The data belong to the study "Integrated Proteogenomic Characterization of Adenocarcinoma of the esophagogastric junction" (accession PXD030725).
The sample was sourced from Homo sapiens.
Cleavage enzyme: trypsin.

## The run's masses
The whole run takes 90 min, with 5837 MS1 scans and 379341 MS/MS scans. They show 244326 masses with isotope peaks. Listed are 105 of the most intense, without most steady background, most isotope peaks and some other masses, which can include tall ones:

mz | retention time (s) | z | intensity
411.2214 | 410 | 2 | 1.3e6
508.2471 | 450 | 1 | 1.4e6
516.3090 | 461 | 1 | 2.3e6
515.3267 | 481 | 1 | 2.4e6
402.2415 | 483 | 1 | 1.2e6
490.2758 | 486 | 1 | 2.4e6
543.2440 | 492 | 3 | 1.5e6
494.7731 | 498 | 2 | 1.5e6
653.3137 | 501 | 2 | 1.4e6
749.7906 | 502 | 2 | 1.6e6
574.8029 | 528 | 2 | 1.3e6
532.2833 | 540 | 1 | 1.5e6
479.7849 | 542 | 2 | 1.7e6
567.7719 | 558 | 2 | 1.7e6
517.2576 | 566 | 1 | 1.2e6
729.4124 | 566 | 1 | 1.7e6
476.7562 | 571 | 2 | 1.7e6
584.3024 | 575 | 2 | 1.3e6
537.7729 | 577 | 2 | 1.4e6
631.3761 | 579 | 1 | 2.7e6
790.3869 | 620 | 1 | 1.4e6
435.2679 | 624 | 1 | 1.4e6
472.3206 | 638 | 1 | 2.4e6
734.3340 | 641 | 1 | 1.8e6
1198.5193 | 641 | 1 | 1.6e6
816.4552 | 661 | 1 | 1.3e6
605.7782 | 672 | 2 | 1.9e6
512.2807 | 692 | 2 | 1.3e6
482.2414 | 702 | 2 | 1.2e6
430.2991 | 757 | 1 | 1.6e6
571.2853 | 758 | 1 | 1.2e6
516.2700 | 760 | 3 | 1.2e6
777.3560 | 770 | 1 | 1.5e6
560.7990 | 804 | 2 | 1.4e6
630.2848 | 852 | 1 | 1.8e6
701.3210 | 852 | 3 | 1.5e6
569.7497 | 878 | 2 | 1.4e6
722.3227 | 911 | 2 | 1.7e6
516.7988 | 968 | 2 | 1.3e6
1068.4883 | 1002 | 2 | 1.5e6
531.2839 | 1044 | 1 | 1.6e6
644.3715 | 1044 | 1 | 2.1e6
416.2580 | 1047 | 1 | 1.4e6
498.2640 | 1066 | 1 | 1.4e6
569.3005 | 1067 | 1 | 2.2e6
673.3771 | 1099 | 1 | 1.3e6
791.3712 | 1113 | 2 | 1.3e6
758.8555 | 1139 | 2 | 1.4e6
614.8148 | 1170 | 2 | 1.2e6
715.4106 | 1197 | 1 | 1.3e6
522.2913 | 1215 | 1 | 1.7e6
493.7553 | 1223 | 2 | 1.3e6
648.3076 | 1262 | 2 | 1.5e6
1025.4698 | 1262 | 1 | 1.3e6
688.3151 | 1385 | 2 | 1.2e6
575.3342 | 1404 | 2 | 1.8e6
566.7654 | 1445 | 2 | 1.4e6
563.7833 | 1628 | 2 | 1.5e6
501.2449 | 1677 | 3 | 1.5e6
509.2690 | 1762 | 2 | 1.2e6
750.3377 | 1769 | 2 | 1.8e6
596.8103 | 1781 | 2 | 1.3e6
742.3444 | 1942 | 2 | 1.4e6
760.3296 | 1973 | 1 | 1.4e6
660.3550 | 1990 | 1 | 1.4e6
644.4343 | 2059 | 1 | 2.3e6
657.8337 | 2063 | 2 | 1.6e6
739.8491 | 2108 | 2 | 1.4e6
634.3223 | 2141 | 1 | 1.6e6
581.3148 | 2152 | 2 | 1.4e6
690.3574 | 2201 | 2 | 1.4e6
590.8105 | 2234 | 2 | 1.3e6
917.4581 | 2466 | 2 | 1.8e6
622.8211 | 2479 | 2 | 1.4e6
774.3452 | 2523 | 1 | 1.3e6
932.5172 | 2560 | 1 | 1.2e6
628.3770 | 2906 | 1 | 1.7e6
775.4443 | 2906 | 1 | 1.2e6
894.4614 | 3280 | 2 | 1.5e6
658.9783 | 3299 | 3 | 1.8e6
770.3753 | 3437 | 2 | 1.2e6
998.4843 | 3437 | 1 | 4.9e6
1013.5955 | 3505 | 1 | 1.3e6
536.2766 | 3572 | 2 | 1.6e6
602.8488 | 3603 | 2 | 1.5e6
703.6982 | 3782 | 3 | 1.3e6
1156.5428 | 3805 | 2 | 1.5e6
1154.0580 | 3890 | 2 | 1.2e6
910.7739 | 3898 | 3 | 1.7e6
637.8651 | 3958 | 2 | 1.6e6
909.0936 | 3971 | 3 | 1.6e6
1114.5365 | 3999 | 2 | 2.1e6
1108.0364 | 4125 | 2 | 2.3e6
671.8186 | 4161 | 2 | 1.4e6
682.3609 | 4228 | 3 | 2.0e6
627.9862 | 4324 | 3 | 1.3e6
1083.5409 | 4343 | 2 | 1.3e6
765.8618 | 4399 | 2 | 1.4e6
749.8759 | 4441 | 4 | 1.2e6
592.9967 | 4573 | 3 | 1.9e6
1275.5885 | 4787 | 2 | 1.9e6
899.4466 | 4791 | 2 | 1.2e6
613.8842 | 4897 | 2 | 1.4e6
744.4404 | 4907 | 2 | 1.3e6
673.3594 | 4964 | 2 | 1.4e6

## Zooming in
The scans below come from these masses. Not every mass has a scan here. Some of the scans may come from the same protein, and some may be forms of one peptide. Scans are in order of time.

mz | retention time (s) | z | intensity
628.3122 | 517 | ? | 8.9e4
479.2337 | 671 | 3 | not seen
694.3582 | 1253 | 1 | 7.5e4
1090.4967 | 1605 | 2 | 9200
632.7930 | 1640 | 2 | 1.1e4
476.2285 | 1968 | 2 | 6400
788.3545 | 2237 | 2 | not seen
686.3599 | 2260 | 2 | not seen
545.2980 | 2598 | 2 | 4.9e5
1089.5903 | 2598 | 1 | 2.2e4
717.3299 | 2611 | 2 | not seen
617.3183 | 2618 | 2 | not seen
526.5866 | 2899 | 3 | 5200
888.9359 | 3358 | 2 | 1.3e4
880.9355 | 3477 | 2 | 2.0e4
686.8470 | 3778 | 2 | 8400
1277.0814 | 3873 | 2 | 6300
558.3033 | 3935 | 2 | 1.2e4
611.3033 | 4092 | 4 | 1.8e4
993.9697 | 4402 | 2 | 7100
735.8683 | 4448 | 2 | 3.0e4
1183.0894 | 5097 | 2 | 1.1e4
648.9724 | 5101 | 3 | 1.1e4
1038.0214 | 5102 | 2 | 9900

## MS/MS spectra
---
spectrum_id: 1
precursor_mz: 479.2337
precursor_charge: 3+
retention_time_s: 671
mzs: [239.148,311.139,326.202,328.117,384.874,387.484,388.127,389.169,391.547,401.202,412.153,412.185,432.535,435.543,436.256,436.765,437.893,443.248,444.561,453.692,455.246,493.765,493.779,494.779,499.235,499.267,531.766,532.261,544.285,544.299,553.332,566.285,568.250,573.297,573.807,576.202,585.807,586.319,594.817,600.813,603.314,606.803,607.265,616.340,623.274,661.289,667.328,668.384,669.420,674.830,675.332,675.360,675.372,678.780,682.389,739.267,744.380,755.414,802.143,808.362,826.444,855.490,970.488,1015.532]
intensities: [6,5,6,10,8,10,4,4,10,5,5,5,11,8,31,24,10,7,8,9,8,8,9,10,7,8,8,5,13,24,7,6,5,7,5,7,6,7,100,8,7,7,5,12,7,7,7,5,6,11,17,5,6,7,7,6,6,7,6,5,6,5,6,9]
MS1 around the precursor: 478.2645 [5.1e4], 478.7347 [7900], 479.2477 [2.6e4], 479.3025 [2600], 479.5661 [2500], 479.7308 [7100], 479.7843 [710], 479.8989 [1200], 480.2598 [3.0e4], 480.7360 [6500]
Assigned peaks: y6 = 616.34 | y8^2 +VR = 436.26 | y9^2 +D = 493.78 | y10^2 +T = 544.30 | y11^2 +T = 594.82 | y12^2 +C[+57.0215] = 674.83 | y7-NH3 = 755.41 | y11-H2O^2 = 585.81 | y12^2 isotope = 675.33
Interpretation: SC[+57.0215]TTDVRPISGSR (prob. 99%)
From: Tripartite motif-containing protein 26 (TRIM26, Q12899)

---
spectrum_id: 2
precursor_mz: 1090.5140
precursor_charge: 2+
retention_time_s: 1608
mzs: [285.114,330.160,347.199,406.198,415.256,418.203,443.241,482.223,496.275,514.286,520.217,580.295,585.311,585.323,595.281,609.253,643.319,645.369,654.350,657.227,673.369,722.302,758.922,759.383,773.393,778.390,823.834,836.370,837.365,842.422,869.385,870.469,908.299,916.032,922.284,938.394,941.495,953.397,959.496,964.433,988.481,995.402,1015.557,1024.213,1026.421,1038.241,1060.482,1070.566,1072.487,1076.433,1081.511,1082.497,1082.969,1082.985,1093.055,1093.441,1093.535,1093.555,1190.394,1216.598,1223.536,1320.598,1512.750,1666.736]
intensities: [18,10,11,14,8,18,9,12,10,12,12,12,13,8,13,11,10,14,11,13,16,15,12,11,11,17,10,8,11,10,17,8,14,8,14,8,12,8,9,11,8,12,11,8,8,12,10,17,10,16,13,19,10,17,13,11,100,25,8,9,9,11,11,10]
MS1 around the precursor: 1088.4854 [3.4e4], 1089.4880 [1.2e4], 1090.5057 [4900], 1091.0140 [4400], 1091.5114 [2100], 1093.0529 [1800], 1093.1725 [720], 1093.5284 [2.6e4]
Assigned peaks: y4 = 520.22 | y6 +TT = 722.30 | y7 +N = 836.37 | y8 +Q = 964.43 | y9 +E = 1093.44 | y11 +VQ = 1320.60 | y15 = 1666.74 | y16^2 +A = 869.39 | b3 +LSE = 330.16 | b4 +L = 443.24 | b5 +A = 514.29 | b6 +A = 585.32 | b8 +ST = 773.39 | b10 +SV = 959.50 | b12 +QE = 1216.60 | y9-NH3 = 1076.43 | b5-H2O = 496.28 | b7-H2O = 654.35 | b9-H2O = 842.42 | b10-H2O = 941.50 | a4 = 415.26 | precursor-H2O^2 = 1081.51
Interpretation: LSELAASTSVQEQNTTDEEK (prob. 99%)
From: Protein CLEC16A (CLEC16A, Q2KHT3)

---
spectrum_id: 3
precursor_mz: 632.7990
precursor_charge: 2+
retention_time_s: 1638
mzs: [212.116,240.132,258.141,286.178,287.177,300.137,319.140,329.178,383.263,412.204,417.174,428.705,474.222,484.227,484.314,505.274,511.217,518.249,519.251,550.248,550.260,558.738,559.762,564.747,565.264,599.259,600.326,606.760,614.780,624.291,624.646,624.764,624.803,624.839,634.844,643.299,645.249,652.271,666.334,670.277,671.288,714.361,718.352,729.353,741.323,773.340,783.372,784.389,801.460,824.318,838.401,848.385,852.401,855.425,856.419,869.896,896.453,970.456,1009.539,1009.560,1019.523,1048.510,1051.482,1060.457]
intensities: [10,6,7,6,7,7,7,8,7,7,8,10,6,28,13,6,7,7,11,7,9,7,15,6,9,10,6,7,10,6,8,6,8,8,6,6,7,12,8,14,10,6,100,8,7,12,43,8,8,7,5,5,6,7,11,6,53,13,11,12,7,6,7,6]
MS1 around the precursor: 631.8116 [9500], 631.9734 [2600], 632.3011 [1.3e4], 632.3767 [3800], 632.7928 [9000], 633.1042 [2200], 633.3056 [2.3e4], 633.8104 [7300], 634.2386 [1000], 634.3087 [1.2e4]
Assigned peaks: y6 = 718.35 | y7 +H = 855.43 | b5 = 643.30 | y7-NH3 = 838.40 | y9-NH3^2 = 550.25
Interpretation: FFNHPESMVR picked at isotope +1 (prob. 40%); else FFN[+0.9840]HPESMVR (prob. 10%)
From: Protein CLEC16A (CLEC16A, Q2KHT3), if the peptide is right

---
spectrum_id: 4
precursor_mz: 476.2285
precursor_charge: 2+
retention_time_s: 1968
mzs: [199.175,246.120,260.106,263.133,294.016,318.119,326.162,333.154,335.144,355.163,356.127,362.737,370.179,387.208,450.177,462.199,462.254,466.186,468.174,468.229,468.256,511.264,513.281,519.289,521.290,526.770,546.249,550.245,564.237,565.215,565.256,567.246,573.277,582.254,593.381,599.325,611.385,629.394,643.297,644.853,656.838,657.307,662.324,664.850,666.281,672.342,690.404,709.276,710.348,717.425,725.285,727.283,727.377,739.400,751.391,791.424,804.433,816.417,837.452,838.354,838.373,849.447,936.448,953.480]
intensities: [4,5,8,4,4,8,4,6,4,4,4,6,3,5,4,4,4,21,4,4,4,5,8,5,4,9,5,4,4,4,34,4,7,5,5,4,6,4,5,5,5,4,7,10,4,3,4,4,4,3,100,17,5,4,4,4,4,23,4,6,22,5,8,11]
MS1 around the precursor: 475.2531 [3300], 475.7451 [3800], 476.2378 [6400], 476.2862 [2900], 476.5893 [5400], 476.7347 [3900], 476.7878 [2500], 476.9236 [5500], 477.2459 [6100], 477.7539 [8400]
Assigned peaks: y2 +C[+57.0215]R = 335.14 | y3 +M = 466.19 | y4 +V = 565.26 | y5 +C[+57.0215] = 725.29 | y6 +L = 838.37 | b3 +LLC[+57.0215] = 387.21 | y2-NH3 = 318.12 | b4-H2O = 468.26
Interpretation: LLC[+57.0215]VMC[+57.0215]R (prob. 99%)
From: Tripartite motif-containing protein 26 (TRIM26, Q12899)

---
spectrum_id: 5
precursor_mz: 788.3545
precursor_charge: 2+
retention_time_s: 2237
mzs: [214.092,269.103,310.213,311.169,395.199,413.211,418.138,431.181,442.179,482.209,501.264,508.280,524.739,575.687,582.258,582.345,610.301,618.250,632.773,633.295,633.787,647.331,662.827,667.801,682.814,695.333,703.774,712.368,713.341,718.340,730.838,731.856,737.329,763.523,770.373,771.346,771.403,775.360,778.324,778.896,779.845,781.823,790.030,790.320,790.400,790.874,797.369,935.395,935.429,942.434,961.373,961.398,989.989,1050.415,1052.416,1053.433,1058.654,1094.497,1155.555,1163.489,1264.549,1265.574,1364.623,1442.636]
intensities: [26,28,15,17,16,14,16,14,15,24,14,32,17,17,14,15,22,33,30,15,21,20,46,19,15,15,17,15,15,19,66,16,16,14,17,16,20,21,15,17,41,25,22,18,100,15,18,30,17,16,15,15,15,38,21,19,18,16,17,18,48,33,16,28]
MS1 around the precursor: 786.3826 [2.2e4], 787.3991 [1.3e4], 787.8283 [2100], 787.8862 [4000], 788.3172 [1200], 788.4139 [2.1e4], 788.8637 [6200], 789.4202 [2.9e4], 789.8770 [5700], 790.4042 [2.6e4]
Assigned peaks: y3 +FC[+57.0215]R = 482.21 | y5 +HV = 718.34 | y6 +G = 775.36 | y7 +C[+57.0215] = 935.40 | y8 +D = 1050.42 | y9 +I = 1163.49 | y9^2 = 582.26 | y10 +T = 1264.55 | y10^2 = 632.77 | y12^2 +PV = 730.84 | b4 = 413.21 | b10 = 1094.50 | y12-H2O = 1442.64 | b4-H2O = 395.20 | b5-H2O = 508.28 | precursor-NH3^2 = 779.85
Interpretation: DPVTIDC[+57.0215]GHVFC[+57.0215]R (prob. 99%)
From: Tripartite motif-containing protein 26 (TRIM26, Q12899)

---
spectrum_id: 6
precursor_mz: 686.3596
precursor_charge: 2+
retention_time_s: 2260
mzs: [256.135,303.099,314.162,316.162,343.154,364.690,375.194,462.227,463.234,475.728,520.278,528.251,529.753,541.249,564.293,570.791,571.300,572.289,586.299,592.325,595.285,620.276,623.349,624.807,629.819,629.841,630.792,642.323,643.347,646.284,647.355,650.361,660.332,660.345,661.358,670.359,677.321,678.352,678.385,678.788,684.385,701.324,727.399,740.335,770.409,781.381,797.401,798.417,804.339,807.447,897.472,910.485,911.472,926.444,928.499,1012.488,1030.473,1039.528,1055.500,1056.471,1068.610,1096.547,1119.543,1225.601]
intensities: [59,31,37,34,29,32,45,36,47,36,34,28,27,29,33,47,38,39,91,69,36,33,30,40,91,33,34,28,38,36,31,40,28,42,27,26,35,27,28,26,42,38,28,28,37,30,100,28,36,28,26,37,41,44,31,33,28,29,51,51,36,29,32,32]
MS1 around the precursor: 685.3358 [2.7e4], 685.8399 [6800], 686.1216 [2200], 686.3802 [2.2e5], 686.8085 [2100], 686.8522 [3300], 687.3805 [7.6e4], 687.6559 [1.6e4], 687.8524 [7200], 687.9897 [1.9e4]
Assigned peaks: y5 = 660.35 | y6 +H = 797.40 | y7 +L = 910.49 | y9^2 +NF = 586.30 | y10^2 +S = 629.82 | b4 = 462.23 | b8 = 911.47 | b9 +Q = 1039.53 | b10 +W = 1225.60 | y2-NH3 = 316.16 | y4-H2O = 571.30 | y4-NH3 = 572.29
Interpretation: LSNFLHAQQWK (prob. 99%)
From: Eukaryotic elongation factor 2 kinase (EEF2K, O00418)

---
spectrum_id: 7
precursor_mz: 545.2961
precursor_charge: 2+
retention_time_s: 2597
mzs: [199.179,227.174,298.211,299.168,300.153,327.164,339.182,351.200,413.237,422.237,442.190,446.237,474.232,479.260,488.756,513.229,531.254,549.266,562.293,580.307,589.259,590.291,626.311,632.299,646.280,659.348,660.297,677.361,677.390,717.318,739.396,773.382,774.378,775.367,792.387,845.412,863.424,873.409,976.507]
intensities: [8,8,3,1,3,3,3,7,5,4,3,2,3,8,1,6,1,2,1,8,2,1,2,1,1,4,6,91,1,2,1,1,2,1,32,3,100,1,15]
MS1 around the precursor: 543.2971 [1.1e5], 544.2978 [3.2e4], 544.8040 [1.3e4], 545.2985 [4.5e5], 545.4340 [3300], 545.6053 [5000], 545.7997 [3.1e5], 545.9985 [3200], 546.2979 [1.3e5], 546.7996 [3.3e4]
Assigned peaks: y3 +FGK = 351.20 | y4 +A = 422.24 | y5 +G = 479.26 | y6 +T = 580.31 | y7 +P = 677.36 | y7^2 = 339.18 | y8 +D = 792.39 | y9 +A = 863.42 | y10 +L = 976.51 | y10^2 = 488.76 | b2 +LL = 227.17 | b3 +A = 298.21 | b4 +D = 413.24 | b8 = 739.40 | y6-H2O = 562.29 | y7-H2O = 659.35 | y8-H2O = 774.38 | y8-NH3 = 775.37 | y9-H2O = 845.41 | a2 = 199.18 | internal LAD = 300.15 | internal PTGA = 327.16 | internal PTGAF = 474.23 | internal PTGAFG = 531.25
Interpretation: LLADPTGAFGK (prob. 99%)
From: Peroxiredoxin-5, mitochondrial (PRDX5, P30044)

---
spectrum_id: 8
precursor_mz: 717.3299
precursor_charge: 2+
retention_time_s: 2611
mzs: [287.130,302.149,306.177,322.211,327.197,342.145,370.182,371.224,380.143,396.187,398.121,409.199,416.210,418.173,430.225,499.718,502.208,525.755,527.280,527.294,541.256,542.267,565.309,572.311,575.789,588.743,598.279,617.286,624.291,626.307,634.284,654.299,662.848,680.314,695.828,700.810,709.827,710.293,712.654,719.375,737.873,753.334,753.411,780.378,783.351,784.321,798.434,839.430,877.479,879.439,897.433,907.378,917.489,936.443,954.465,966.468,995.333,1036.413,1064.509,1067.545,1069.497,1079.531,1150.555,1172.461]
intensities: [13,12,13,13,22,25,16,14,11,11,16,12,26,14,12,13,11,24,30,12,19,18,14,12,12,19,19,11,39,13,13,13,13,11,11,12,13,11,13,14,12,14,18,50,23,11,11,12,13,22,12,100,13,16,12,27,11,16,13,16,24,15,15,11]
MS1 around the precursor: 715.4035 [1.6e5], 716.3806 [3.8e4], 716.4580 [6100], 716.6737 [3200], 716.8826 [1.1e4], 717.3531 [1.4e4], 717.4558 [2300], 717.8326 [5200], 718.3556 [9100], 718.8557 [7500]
Assigned peaks: y9 = 907.38 | y10 +E = 1036.41 | b5 = 527.28 | b9 = 897.43 | b10 +G = 954.47 | b11 +L = 1067.55 | b10-H2O = 936.44 | b12-H2O = 1150.56
Interpretation: ALNVEPDGTGLTC[+57.0215]S (prob. 80%)
From: Peroxiredoxin-5, mitochondrial (PRDX5, P30044), if the peptide is right

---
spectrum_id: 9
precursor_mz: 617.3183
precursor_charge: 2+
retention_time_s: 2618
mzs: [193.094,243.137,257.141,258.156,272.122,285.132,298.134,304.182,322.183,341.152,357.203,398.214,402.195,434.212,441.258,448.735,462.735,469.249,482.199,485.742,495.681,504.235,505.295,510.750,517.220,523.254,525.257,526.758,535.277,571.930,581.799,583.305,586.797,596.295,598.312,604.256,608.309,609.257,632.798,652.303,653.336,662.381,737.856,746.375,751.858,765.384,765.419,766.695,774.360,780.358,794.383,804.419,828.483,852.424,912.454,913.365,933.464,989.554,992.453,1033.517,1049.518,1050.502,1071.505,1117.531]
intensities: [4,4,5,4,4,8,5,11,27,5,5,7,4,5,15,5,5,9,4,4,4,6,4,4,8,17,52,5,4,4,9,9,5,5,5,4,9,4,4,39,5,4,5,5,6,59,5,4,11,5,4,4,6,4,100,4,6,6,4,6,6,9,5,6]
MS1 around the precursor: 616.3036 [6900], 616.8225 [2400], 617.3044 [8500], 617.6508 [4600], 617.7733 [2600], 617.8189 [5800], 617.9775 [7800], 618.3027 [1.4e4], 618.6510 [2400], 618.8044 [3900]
Assigned peaks: y5 = 523.25 | y6 +E = 652.30 | y7 +L = 765.38 | y9 +HF = 1049.52 | y9^2 = 525.26 | y10^2 +L = 581.80 | b3 +ALH = 322.18 | b4 +F = 469.25 | b9 = 912.45 | b3-H2O = 304.18 | a4 = 441.26 | precursor-H2O^2 = 608.31 | internal HF = 285.13 | internal LHF = 398.21
Interpretation: ALHFLESGGFR (prob. 99%)
From: Pyrroline-5-carboxylate reductase 2 (PYCR2, Q96C36)

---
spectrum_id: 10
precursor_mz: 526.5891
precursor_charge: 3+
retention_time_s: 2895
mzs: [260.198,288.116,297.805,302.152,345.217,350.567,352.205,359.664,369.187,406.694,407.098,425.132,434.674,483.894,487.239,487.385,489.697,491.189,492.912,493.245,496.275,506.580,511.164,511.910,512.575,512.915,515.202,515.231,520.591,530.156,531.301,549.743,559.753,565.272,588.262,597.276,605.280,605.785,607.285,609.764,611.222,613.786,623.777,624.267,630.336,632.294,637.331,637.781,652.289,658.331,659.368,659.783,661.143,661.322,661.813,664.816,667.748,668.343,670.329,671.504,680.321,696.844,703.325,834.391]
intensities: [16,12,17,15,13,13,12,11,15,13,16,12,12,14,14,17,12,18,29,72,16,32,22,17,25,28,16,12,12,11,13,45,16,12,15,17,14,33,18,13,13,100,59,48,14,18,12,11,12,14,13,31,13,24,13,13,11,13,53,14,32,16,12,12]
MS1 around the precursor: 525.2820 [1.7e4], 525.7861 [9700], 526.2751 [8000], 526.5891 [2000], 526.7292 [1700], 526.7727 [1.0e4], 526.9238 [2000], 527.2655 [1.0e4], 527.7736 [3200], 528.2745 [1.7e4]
Assigned peaks: y2 +LK = 260.20 | y5 +AEA = 531.30 | y6 +Q = 659.37 | y10^2 = 565.27 | y11^2 +P = 613.79 | y12^2 +L = 670.33 | b10^2 = 559.75 | b11^2 +E = 624.27 | b12^2 +A = 659.78 | y11-NH3^2 = 605.28 | y12-H2O^2 = 661.32 | y12-NH3^2 = 661.81 | b9-H2O^2 = 515.23 | precursor-H2O^3 = 520.59
Interpretation: THLPGFVEQAEALK and a calcium ion in place of two protons (+37.947 Da), position not fixed by the fragments (prob. 90%)
From: Peroxiredoxin-5, mitochondrial (PRDX5, P30044)

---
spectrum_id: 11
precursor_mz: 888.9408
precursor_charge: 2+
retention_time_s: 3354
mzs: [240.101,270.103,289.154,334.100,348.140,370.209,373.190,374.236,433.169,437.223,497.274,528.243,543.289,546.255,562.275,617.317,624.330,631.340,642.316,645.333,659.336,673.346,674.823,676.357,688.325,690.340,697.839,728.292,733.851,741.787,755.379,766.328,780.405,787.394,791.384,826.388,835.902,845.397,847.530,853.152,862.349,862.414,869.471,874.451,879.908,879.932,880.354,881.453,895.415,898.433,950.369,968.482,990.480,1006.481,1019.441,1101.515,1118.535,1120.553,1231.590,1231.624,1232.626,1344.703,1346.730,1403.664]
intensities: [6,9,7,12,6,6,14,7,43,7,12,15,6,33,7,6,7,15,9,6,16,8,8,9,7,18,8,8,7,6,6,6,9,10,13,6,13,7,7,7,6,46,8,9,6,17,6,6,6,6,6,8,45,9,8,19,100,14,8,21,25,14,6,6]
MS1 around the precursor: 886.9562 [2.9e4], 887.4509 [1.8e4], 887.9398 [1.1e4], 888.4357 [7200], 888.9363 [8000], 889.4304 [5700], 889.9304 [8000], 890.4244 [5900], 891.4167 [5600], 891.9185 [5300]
Assigned peaks: y4 = 562.28 | y5 +Q = 690.34 | y6 +T = 791.38 | y7 +A = 862.41 | y8 +Q = 990.48 | y9 +Q = 1118.54 | y10 +I = 1231.62 | y11 +L = 1344.70 | b2 +W[+31.9898]D = 334.10 | b3 +V = 433.17 | b4 +L = 546.26 | b5 +I = 659.34 | b6 +Q = 787.39 | y7-NH3 = 845.40 | y9-NH3 = 1101.52 | b4-H2O = 528.24 | b7-NH3 = 898.43 | b8-H2O = 968.48 | a5 = 631.34 | precursor-H2O^2 = 879.93 | internal IQQ = 370.21 | y10 isotope = 1232.63
Interpretation: W[+31.9898]DVLIQQATQC[+57.0215]LNR (prob. 85%)
From: Heterogeneous nuclear ribonucleoprotein U-like protein 1 (HNRNPUL1, Q9BUJ2)

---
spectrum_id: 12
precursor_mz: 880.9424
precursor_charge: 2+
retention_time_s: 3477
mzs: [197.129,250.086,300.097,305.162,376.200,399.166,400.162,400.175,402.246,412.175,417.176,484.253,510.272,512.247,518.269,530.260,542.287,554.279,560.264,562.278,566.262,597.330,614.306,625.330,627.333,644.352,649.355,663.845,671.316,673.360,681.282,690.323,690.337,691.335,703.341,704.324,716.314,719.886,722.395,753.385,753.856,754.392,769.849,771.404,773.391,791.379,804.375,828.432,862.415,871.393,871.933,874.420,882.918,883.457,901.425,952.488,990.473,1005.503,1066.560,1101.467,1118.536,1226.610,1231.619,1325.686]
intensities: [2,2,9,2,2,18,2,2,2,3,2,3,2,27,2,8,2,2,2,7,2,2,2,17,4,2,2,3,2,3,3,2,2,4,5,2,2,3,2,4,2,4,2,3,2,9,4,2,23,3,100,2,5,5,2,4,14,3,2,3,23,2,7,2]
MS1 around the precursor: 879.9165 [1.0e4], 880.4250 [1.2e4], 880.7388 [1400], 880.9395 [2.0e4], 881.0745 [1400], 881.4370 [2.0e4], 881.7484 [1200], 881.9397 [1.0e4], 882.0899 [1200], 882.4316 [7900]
Relative to scan 11, this peptide measures about 16.00 Da lighter. Recurring here: that scan's y4, y5, y6, y7, y8, y9 and y10. Shifted by that mass: that scan's b3 to 417.18, b4 to 530.26, b6 to 771.40.
Assigned peaks: y3 +LNR = 402.25 | y4 +C[+57.0215] = 562.28 | y5 +Q = 690.34 | y6 +T = 791.38 | y7 +A = 862.42 | y8 +Q = 990.47 | y9 +Q = 1118.54 | y10 +I = 1231.62 | y12^2 +VL = 722.40 | b3 +W[+15.9949]DV = 417.18 | b4 +L = 530.26 | b6 +IQ = 771.40 | y11-H2O^2 = 663.85 | b2-H2O = 300.10 | b3-H2O = 399.17 | b4-H2O = 512.25 | b5-H2O = 625.33 | b6-H2O = 753.39 | b8-H2O = 952.49 | precursor-H2O^2 = 871.93
Interpretation: W[+15.9949]DVLIQQATQC[+57.0215]LNR (prob. 70%)
From: Heterogeneous nuclear ribonucleoprotein U-like protein 1 (HNRNPUL1, Q9BUJ2), if the peptide is right

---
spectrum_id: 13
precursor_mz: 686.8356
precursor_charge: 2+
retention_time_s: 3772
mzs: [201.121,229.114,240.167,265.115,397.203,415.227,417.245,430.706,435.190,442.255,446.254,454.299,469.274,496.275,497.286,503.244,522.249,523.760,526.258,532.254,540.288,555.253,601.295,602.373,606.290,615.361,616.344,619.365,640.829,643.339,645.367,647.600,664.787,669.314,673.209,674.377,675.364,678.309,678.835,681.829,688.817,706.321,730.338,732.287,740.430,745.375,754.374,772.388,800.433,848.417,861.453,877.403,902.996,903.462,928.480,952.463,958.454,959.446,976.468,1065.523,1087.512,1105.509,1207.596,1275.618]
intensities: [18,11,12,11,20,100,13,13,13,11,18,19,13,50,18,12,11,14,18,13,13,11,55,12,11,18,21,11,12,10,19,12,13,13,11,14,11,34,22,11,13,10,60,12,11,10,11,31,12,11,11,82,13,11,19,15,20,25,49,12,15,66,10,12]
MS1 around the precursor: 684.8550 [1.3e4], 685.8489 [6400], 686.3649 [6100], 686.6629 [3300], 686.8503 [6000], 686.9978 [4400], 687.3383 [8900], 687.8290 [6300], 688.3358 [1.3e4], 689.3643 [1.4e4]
Assigned peaks: y4 = 415.23 | y6 +GE = 601.30 | y7 +E = 730.34 | y8 +F = 877.40 | y9 +V = 976.47 | y10 +E = 1105.51 | y12 +AV = 1275.62 | b4 = 397.20 | b5 +V = 496.28 | b6 +F = 643.34 | b7 +E = 772.39 | b9 +GE = 958.45 | y5-H2O = 526.26 | y9-NH3 = 959.45 | y10-H2O = 1087.51 | b7-H2O = 754.37 | a3 = 240.17
Interpretation: PAVEVFEGEPGNK (prob. 99%)
From: Peroxiredoxin-5, mitochondrial (PRDX5, P30044)

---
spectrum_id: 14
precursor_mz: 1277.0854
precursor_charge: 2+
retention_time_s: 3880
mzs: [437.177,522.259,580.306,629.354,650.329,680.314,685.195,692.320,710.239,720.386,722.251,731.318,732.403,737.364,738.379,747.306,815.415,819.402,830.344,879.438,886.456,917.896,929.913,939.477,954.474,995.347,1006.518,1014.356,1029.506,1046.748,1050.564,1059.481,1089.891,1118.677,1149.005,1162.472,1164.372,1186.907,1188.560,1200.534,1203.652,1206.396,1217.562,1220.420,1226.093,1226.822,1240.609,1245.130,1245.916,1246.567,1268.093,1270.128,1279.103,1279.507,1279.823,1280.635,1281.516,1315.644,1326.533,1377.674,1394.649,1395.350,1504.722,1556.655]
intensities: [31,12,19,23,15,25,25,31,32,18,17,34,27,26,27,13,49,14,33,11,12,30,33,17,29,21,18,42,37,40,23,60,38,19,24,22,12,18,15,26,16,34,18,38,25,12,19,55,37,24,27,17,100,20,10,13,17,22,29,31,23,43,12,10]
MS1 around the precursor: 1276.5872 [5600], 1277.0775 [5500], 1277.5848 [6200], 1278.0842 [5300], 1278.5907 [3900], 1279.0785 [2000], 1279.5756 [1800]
Assigned peaks: no assignments
Interpretation: no confident match

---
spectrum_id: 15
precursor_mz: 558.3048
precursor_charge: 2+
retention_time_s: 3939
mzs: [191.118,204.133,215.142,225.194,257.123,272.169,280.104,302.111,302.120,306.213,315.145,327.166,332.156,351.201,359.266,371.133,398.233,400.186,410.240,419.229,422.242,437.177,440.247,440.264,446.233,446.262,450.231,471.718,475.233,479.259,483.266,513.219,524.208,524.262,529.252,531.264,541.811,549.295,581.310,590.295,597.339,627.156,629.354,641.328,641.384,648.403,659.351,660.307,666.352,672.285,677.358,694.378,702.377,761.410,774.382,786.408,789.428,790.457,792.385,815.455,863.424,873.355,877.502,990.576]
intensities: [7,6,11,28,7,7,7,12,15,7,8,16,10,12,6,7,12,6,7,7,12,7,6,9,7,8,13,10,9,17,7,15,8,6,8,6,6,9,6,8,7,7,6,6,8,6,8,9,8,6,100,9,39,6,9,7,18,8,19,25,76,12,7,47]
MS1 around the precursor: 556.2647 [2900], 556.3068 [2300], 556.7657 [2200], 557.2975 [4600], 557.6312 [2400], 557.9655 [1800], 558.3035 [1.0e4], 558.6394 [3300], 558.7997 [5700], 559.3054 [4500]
Against scan 7, this peptide measures about 26.02 Da heavier. Shared peaks include scan 7's y3, y4, y5, y7, y8 and y9.
Assigned peaks: y2 +GK = 204.13 | y3 +F = 351.20 | y4 +A = 422.24 | y5 +G = 479.26 | y7 +PT = 677.36 | y8 +D = 792.39 | y9 +A = 863.42 | b7 = 694.38 | y7-H2O = 659.35 | y8-H2O = 774.38 | b3-H2O = 306.21 | a2 = 225.19 | precursor-H2O^2 = 549.30 | internal PTGA = 327.17
Interpretation: [+26.0157]-LLADPTGAFGK (prob. 85%)
From: Peroxiredoxin-5, mitochondrial (PRDX5, P30044)

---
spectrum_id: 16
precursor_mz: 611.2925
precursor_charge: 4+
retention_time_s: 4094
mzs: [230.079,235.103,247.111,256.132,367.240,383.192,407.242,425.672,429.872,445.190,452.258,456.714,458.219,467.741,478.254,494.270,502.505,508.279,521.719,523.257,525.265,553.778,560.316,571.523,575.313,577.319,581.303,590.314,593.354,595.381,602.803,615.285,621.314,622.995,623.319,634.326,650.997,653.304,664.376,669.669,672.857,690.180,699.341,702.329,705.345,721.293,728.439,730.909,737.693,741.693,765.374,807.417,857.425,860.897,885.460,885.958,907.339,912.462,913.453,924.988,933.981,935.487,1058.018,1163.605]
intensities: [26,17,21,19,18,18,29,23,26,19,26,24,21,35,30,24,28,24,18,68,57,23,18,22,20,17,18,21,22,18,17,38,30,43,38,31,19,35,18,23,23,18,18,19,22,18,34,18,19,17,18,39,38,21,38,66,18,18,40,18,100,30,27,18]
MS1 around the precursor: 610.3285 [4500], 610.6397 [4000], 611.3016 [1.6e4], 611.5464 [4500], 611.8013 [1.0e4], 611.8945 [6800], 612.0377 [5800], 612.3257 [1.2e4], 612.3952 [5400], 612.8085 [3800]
Compared with scan 9, this peptide measures about 1208.52 Da heavier. Recurring here: scan 9's y5, y7 and y9^2.
Assigned peaks: y5 = 523.26 | y7 +LE = 765.37 | y7^2 = 383.19 | y8 +F = 912.46 | y9^2 +H = 525.27 | y17^2 = 885.46 | y18^2 +P = 933.98 | y18^3 = 623.00 | y20^3 +C[+57.0215]S = 705.35 | b2 +DN = 230.08 | y18-H2O^2 = 924.99 | y17^2 isotope = 885.96
Interpretation: DNVC[+57.0215]SPGGATIHALHFLESGGFR (prob. 90%)
From: Pyrroline-5-carboxylate reductase 2 (PYCR2, Q96C36)

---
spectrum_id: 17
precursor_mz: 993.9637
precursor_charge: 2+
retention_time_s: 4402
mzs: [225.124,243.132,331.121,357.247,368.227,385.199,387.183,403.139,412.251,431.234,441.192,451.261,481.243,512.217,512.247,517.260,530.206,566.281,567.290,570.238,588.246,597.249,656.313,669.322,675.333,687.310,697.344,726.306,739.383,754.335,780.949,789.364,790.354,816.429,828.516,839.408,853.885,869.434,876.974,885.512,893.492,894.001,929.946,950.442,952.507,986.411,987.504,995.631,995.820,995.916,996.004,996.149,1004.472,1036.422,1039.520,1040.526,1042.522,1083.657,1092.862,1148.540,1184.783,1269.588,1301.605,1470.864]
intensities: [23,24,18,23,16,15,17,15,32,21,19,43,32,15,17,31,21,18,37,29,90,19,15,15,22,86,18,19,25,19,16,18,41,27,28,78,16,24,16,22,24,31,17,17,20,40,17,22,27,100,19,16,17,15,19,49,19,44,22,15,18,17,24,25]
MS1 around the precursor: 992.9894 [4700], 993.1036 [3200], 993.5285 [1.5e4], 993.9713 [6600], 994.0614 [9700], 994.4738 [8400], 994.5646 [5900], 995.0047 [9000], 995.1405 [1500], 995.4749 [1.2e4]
Assigned peaks: y3 +YLR = 451.26 | y6 +C[+57.0215]LD = 839.41 | y7 +I = 952.51 | y8 +S = 1039.52 | y15^2 = 950.44 | b5 = 588.25 | b6 +V = 687.31 | b4-H2O = 441.19 | b5-H2O = 570.24 | b6-H2O = 669.32
Interpretation: SLEEEVTC[+57.0215]SIC[+57.0215]LDYLR (prob. 90%)
From: Tripartite motif-containing protein 26 (TRIM26, Q12899)

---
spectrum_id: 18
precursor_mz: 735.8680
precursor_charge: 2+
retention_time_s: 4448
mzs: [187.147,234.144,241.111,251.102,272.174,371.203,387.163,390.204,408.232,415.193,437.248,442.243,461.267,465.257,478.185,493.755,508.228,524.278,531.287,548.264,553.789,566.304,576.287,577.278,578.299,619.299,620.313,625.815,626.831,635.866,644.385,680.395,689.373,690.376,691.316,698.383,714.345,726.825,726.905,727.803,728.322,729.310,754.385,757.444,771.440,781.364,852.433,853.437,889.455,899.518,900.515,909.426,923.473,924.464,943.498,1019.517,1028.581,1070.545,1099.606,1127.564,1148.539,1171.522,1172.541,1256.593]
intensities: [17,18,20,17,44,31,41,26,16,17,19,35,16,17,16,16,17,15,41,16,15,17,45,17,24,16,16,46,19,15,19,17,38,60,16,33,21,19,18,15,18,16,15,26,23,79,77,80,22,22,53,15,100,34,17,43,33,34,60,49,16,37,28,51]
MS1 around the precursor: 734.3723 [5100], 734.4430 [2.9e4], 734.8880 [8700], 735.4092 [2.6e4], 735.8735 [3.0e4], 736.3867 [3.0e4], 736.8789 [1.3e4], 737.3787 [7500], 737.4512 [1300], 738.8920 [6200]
Assigned peaks: y4 = 390.20 | y5 +W = 576.29 | y6 +L = 689.37 | y7 +Y = 852.43 | y8 +A = 923.47 | y9 +F = 1070.55 | y10 +G = 1127.56 | y11 +E = 1256.59 | b5 = 548.26 | b6 +A = 619.30 | a2 = 187.15 | y7 isotope = 853.44
Interpretation: TIEGFAYLWSGAR (prob. 99%)
From: Heterogeneous nuclear ribonucleoprotein U-like protein 1 (HNRNPUL1, Q9BUJ2)

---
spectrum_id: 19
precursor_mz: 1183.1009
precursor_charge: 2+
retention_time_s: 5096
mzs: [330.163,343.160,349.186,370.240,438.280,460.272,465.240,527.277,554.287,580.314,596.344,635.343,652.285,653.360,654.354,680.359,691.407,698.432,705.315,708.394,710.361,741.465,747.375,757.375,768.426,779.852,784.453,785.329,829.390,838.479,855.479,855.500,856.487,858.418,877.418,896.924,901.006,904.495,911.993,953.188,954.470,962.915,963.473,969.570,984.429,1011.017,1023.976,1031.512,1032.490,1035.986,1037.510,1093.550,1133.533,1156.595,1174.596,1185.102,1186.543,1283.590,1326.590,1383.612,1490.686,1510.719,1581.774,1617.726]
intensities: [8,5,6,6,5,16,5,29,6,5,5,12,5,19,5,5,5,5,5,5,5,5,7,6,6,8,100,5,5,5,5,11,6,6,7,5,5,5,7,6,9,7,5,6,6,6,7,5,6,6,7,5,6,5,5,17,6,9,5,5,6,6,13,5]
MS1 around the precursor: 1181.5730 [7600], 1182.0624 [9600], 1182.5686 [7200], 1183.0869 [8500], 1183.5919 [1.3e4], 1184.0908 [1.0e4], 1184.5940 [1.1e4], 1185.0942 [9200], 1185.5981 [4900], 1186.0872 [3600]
Assigned peaks: y4 = 460.27 | y7 +PNI = 784.45 | y8 +A = 855.50 | b5 = 527.28 | b15 = 1510.72 | b16 +A = 1581.77 | y3-NH3 = 330.16 | y8-NH3 = 838.48 | b11-H2O = 1031.51 | b11-NH3 = 1032.49 | b12-NH3 = 1133.53 | precursor-NH3^2 = 1174.60 | internal NVE = 343.16 | internal PNIISQ = 653.36
Interpretation: ALNVEPDGT[-18.0106]GLTC[+57.0215]SLAPNIISQL (prob. 20%); else ALNVEPD[-18.0106]GTGLTC[+57.0215]SLAPNIISQL (prob. 15%)
From: Peroxiredoxin-5, mitochondrial (PRDX5, P30044), if the peptide is right

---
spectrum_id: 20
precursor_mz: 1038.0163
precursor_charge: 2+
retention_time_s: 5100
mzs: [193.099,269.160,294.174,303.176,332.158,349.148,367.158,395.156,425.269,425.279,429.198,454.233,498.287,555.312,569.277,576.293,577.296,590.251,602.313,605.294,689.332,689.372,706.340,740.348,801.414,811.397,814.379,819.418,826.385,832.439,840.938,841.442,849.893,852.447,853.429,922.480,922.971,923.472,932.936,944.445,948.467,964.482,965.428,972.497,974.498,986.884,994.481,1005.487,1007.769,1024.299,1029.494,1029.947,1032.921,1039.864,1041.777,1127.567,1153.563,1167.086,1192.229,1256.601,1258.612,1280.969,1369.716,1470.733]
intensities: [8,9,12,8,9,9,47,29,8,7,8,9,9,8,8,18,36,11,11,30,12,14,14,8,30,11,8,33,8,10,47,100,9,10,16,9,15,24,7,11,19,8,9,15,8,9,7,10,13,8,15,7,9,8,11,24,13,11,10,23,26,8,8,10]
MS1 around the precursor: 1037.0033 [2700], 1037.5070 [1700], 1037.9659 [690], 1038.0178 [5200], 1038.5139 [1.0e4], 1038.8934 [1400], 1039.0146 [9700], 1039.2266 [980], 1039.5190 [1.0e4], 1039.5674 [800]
Against scan 18, this peptide measures about 604.30 Da heavier. Recurring here: that scan's y5, y6, y7, y8, y10 and y11.
Assigned peaks: y3 +GAR = 303.18 | y5 +WS = 576.29 | y6 +L = 689.37 | y7 +Y = 852.45 | y8 +A = 923.47 | y10 +GF = 1127.57 | y11 +E = 1256.60 | y13 +TI = 1470.73 | y15^2 +PL = 840.94 | y16^2 +Y = 922.48 | y18^2 +SG = 994.48 | b4 = 395.16 | b6 +PL = 605.29 | b7 +T = 706.34 | b8 +I = 819.42 | b9 +E = 948.47 | b10 +G = 1005.49 | y15-NH3^2 = 832.44 | b8-H2O = 801.41 | a6 = 577.30 | precursor-NH3^2 = 1029.49 | internal PLTI = 425.28
Interpretation: SSGYPLTIEGFAYLWSGAR (prob. 99%)
From: Heterogeneous nuclear ribonucleoprotein U-like protein 1 (HNRNPUL1, Q9BUJ2)

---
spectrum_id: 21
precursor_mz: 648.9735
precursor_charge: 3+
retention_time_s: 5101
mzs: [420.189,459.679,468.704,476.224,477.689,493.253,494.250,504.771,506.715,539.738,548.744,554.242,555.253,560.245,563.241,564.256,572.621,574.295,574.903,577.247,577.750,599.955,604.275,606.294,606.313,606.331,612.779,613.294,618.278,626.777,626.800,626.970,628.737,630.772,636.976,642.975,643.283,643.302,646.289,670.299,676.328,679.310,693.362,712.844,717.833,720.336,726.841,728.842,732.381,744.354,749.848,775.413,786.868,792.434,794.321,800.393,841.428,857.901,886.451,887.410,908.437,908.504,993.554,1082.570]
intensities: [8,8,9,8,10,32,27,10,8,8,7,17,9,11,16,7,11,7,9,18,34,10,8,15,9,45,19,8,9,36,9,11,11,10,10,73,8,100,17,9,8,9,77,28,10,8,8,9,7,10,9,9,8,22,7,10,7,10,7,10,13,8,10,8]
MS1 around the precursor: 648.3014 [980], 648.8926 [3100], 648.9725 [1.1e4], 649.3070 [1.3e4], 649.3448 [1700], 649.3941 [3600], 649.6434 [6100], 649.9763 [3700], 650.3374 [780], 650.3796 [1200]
Assigned peaks: y4 = 493.25 | y5 +I = 606.33 | y6 +S = 693.36 | y7 +V = 792.43 | y11^2 = 630.77 | y15^2 = 857.90 | y16^2 +T = 908.44 | b7 = 800.39 | y4-NH3 = 476.22 | y6-NH3 = 676.33 | y7-NH3 = 775.41 | y10-H2O^2 = 564.26 | precursor-H2O^3 = 642.98 | precursor-NH3^3 = 643.30
Interpretation: ETDLLLDDSLVSIFGNR plus a calcium ion in place of two protons (+37.947 Da), site not determined (prob. 40%)
From: Peroxiredoxin-5, mitochondrial (PRDX5, P30044), if the peptide is right

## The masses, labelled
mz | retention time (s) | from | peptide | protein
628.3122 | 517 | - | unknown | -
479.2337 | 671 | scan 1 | SC[+57.0215]TTDVRPISGSR | TRIM26
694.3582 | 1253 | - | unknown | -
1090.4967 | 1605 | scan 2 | LSELAASTSVQEQNTTDEEK | CLEC16A
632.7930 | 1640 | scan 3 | FFNHPESMVR picked at isotope +1 (only a guess) | CLEC16A, if the peptide is right
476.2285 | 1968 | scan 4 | LLC[+57.0215]VMC[+57.0215]R | TRIM26
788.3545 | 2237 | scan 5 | DPVTIDC[+57.0215]GHVFC[+57.0215]R | TRIM26
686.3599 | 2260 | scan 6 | LSNFLHAQQWK | EEF2K
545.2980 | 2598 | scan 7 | LLADPTGAFGK | PRDX5
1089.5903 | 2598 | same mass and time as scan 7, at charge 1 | LLADPTGAFGK | PRDX5
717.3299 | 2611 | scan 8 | ALNVEPDGTGLTC[+57.0215]S (uncertain) | PRDX5, if the peptide is right
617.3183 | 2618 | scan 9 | ALHFLESGGFR | PYCR2
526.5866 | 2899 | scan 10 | THLPGFVEQAEALK plus a calcium ion in place of two protons (+37.947 Da), site not determined | PRDX5
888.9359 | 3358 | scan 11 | W[+31.9898]DVLIQQATQC[+57.0215]LNR | HNRNPUL1
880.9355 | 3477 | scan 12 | W[+15.9949]DVLIQQATQC[+57.0215]LNR (uncertain) | HNRNPUL1, if the peptide is right
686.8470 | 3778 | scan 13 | PAVEVFEGEPGNK | PRDX5
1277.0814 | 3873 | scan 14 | unknown | -
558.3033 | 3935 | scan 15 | [+26.0157]-LLADPTGAFGK | PRDX5
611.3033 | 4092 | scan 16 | DNVC[+57.0215]SPGGATIHALHFLESGGFR | PYCR2
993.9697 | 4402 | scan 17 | SLEEEVTC[+57.0215]SIC[+57.0215]LDYLR | TRIM26
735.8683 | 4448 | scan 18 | TIEGFAYLWSGAR | HNRNPUL1
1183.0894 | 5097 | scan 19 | ALNVEPDGT[-18.0106]GLTC[+57.0215]SLAPNIISQL (only a guess) | PRDX5, if the peptide is right
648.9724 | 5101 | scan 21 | ETDLLLDDSLVSIFGNR plus a calcium ion in place of two protons (+37.947 Da), site not determined (only a guess) | PRDX5, if the peptide is right
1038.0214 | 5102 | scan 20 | SSGYPLTIEGFAYLWSGAR | HNRNPUL1

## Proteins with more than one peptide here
- Scans 1, 4, 5 and 17: 4 peptides of Tripartite motif-containing protein 26 (TRIM26, Q12899). These scans cover residues 9-50 and 119-125 of its 539 residues.
- Scans 7, 10, 13 and 15: 3 peptides of Peroxiredoxin-5, mitochondrial (PRDX5, P30044). These scans cover residues 63-75, 103-116 and 149-159 of its 214 residues. Scans 8, 19 and 21 may belong here too.
- Scans 9 and 16: 2 peptides of Pyrroline-5-carboxylate reductase 2 (PYCR2, Q96C36). These scans cover residues 229-251 of its 320 residues.
- Scans 11, 18 and 20: 3 peptides of Heterogeneous nuclear ribonucleoprotein U-like protein 1 (HNRNPUL1, Q9BUJ2). These scans cover residues 229-247 and 477-490 of its 856 residues. Scan 12 may belong here too.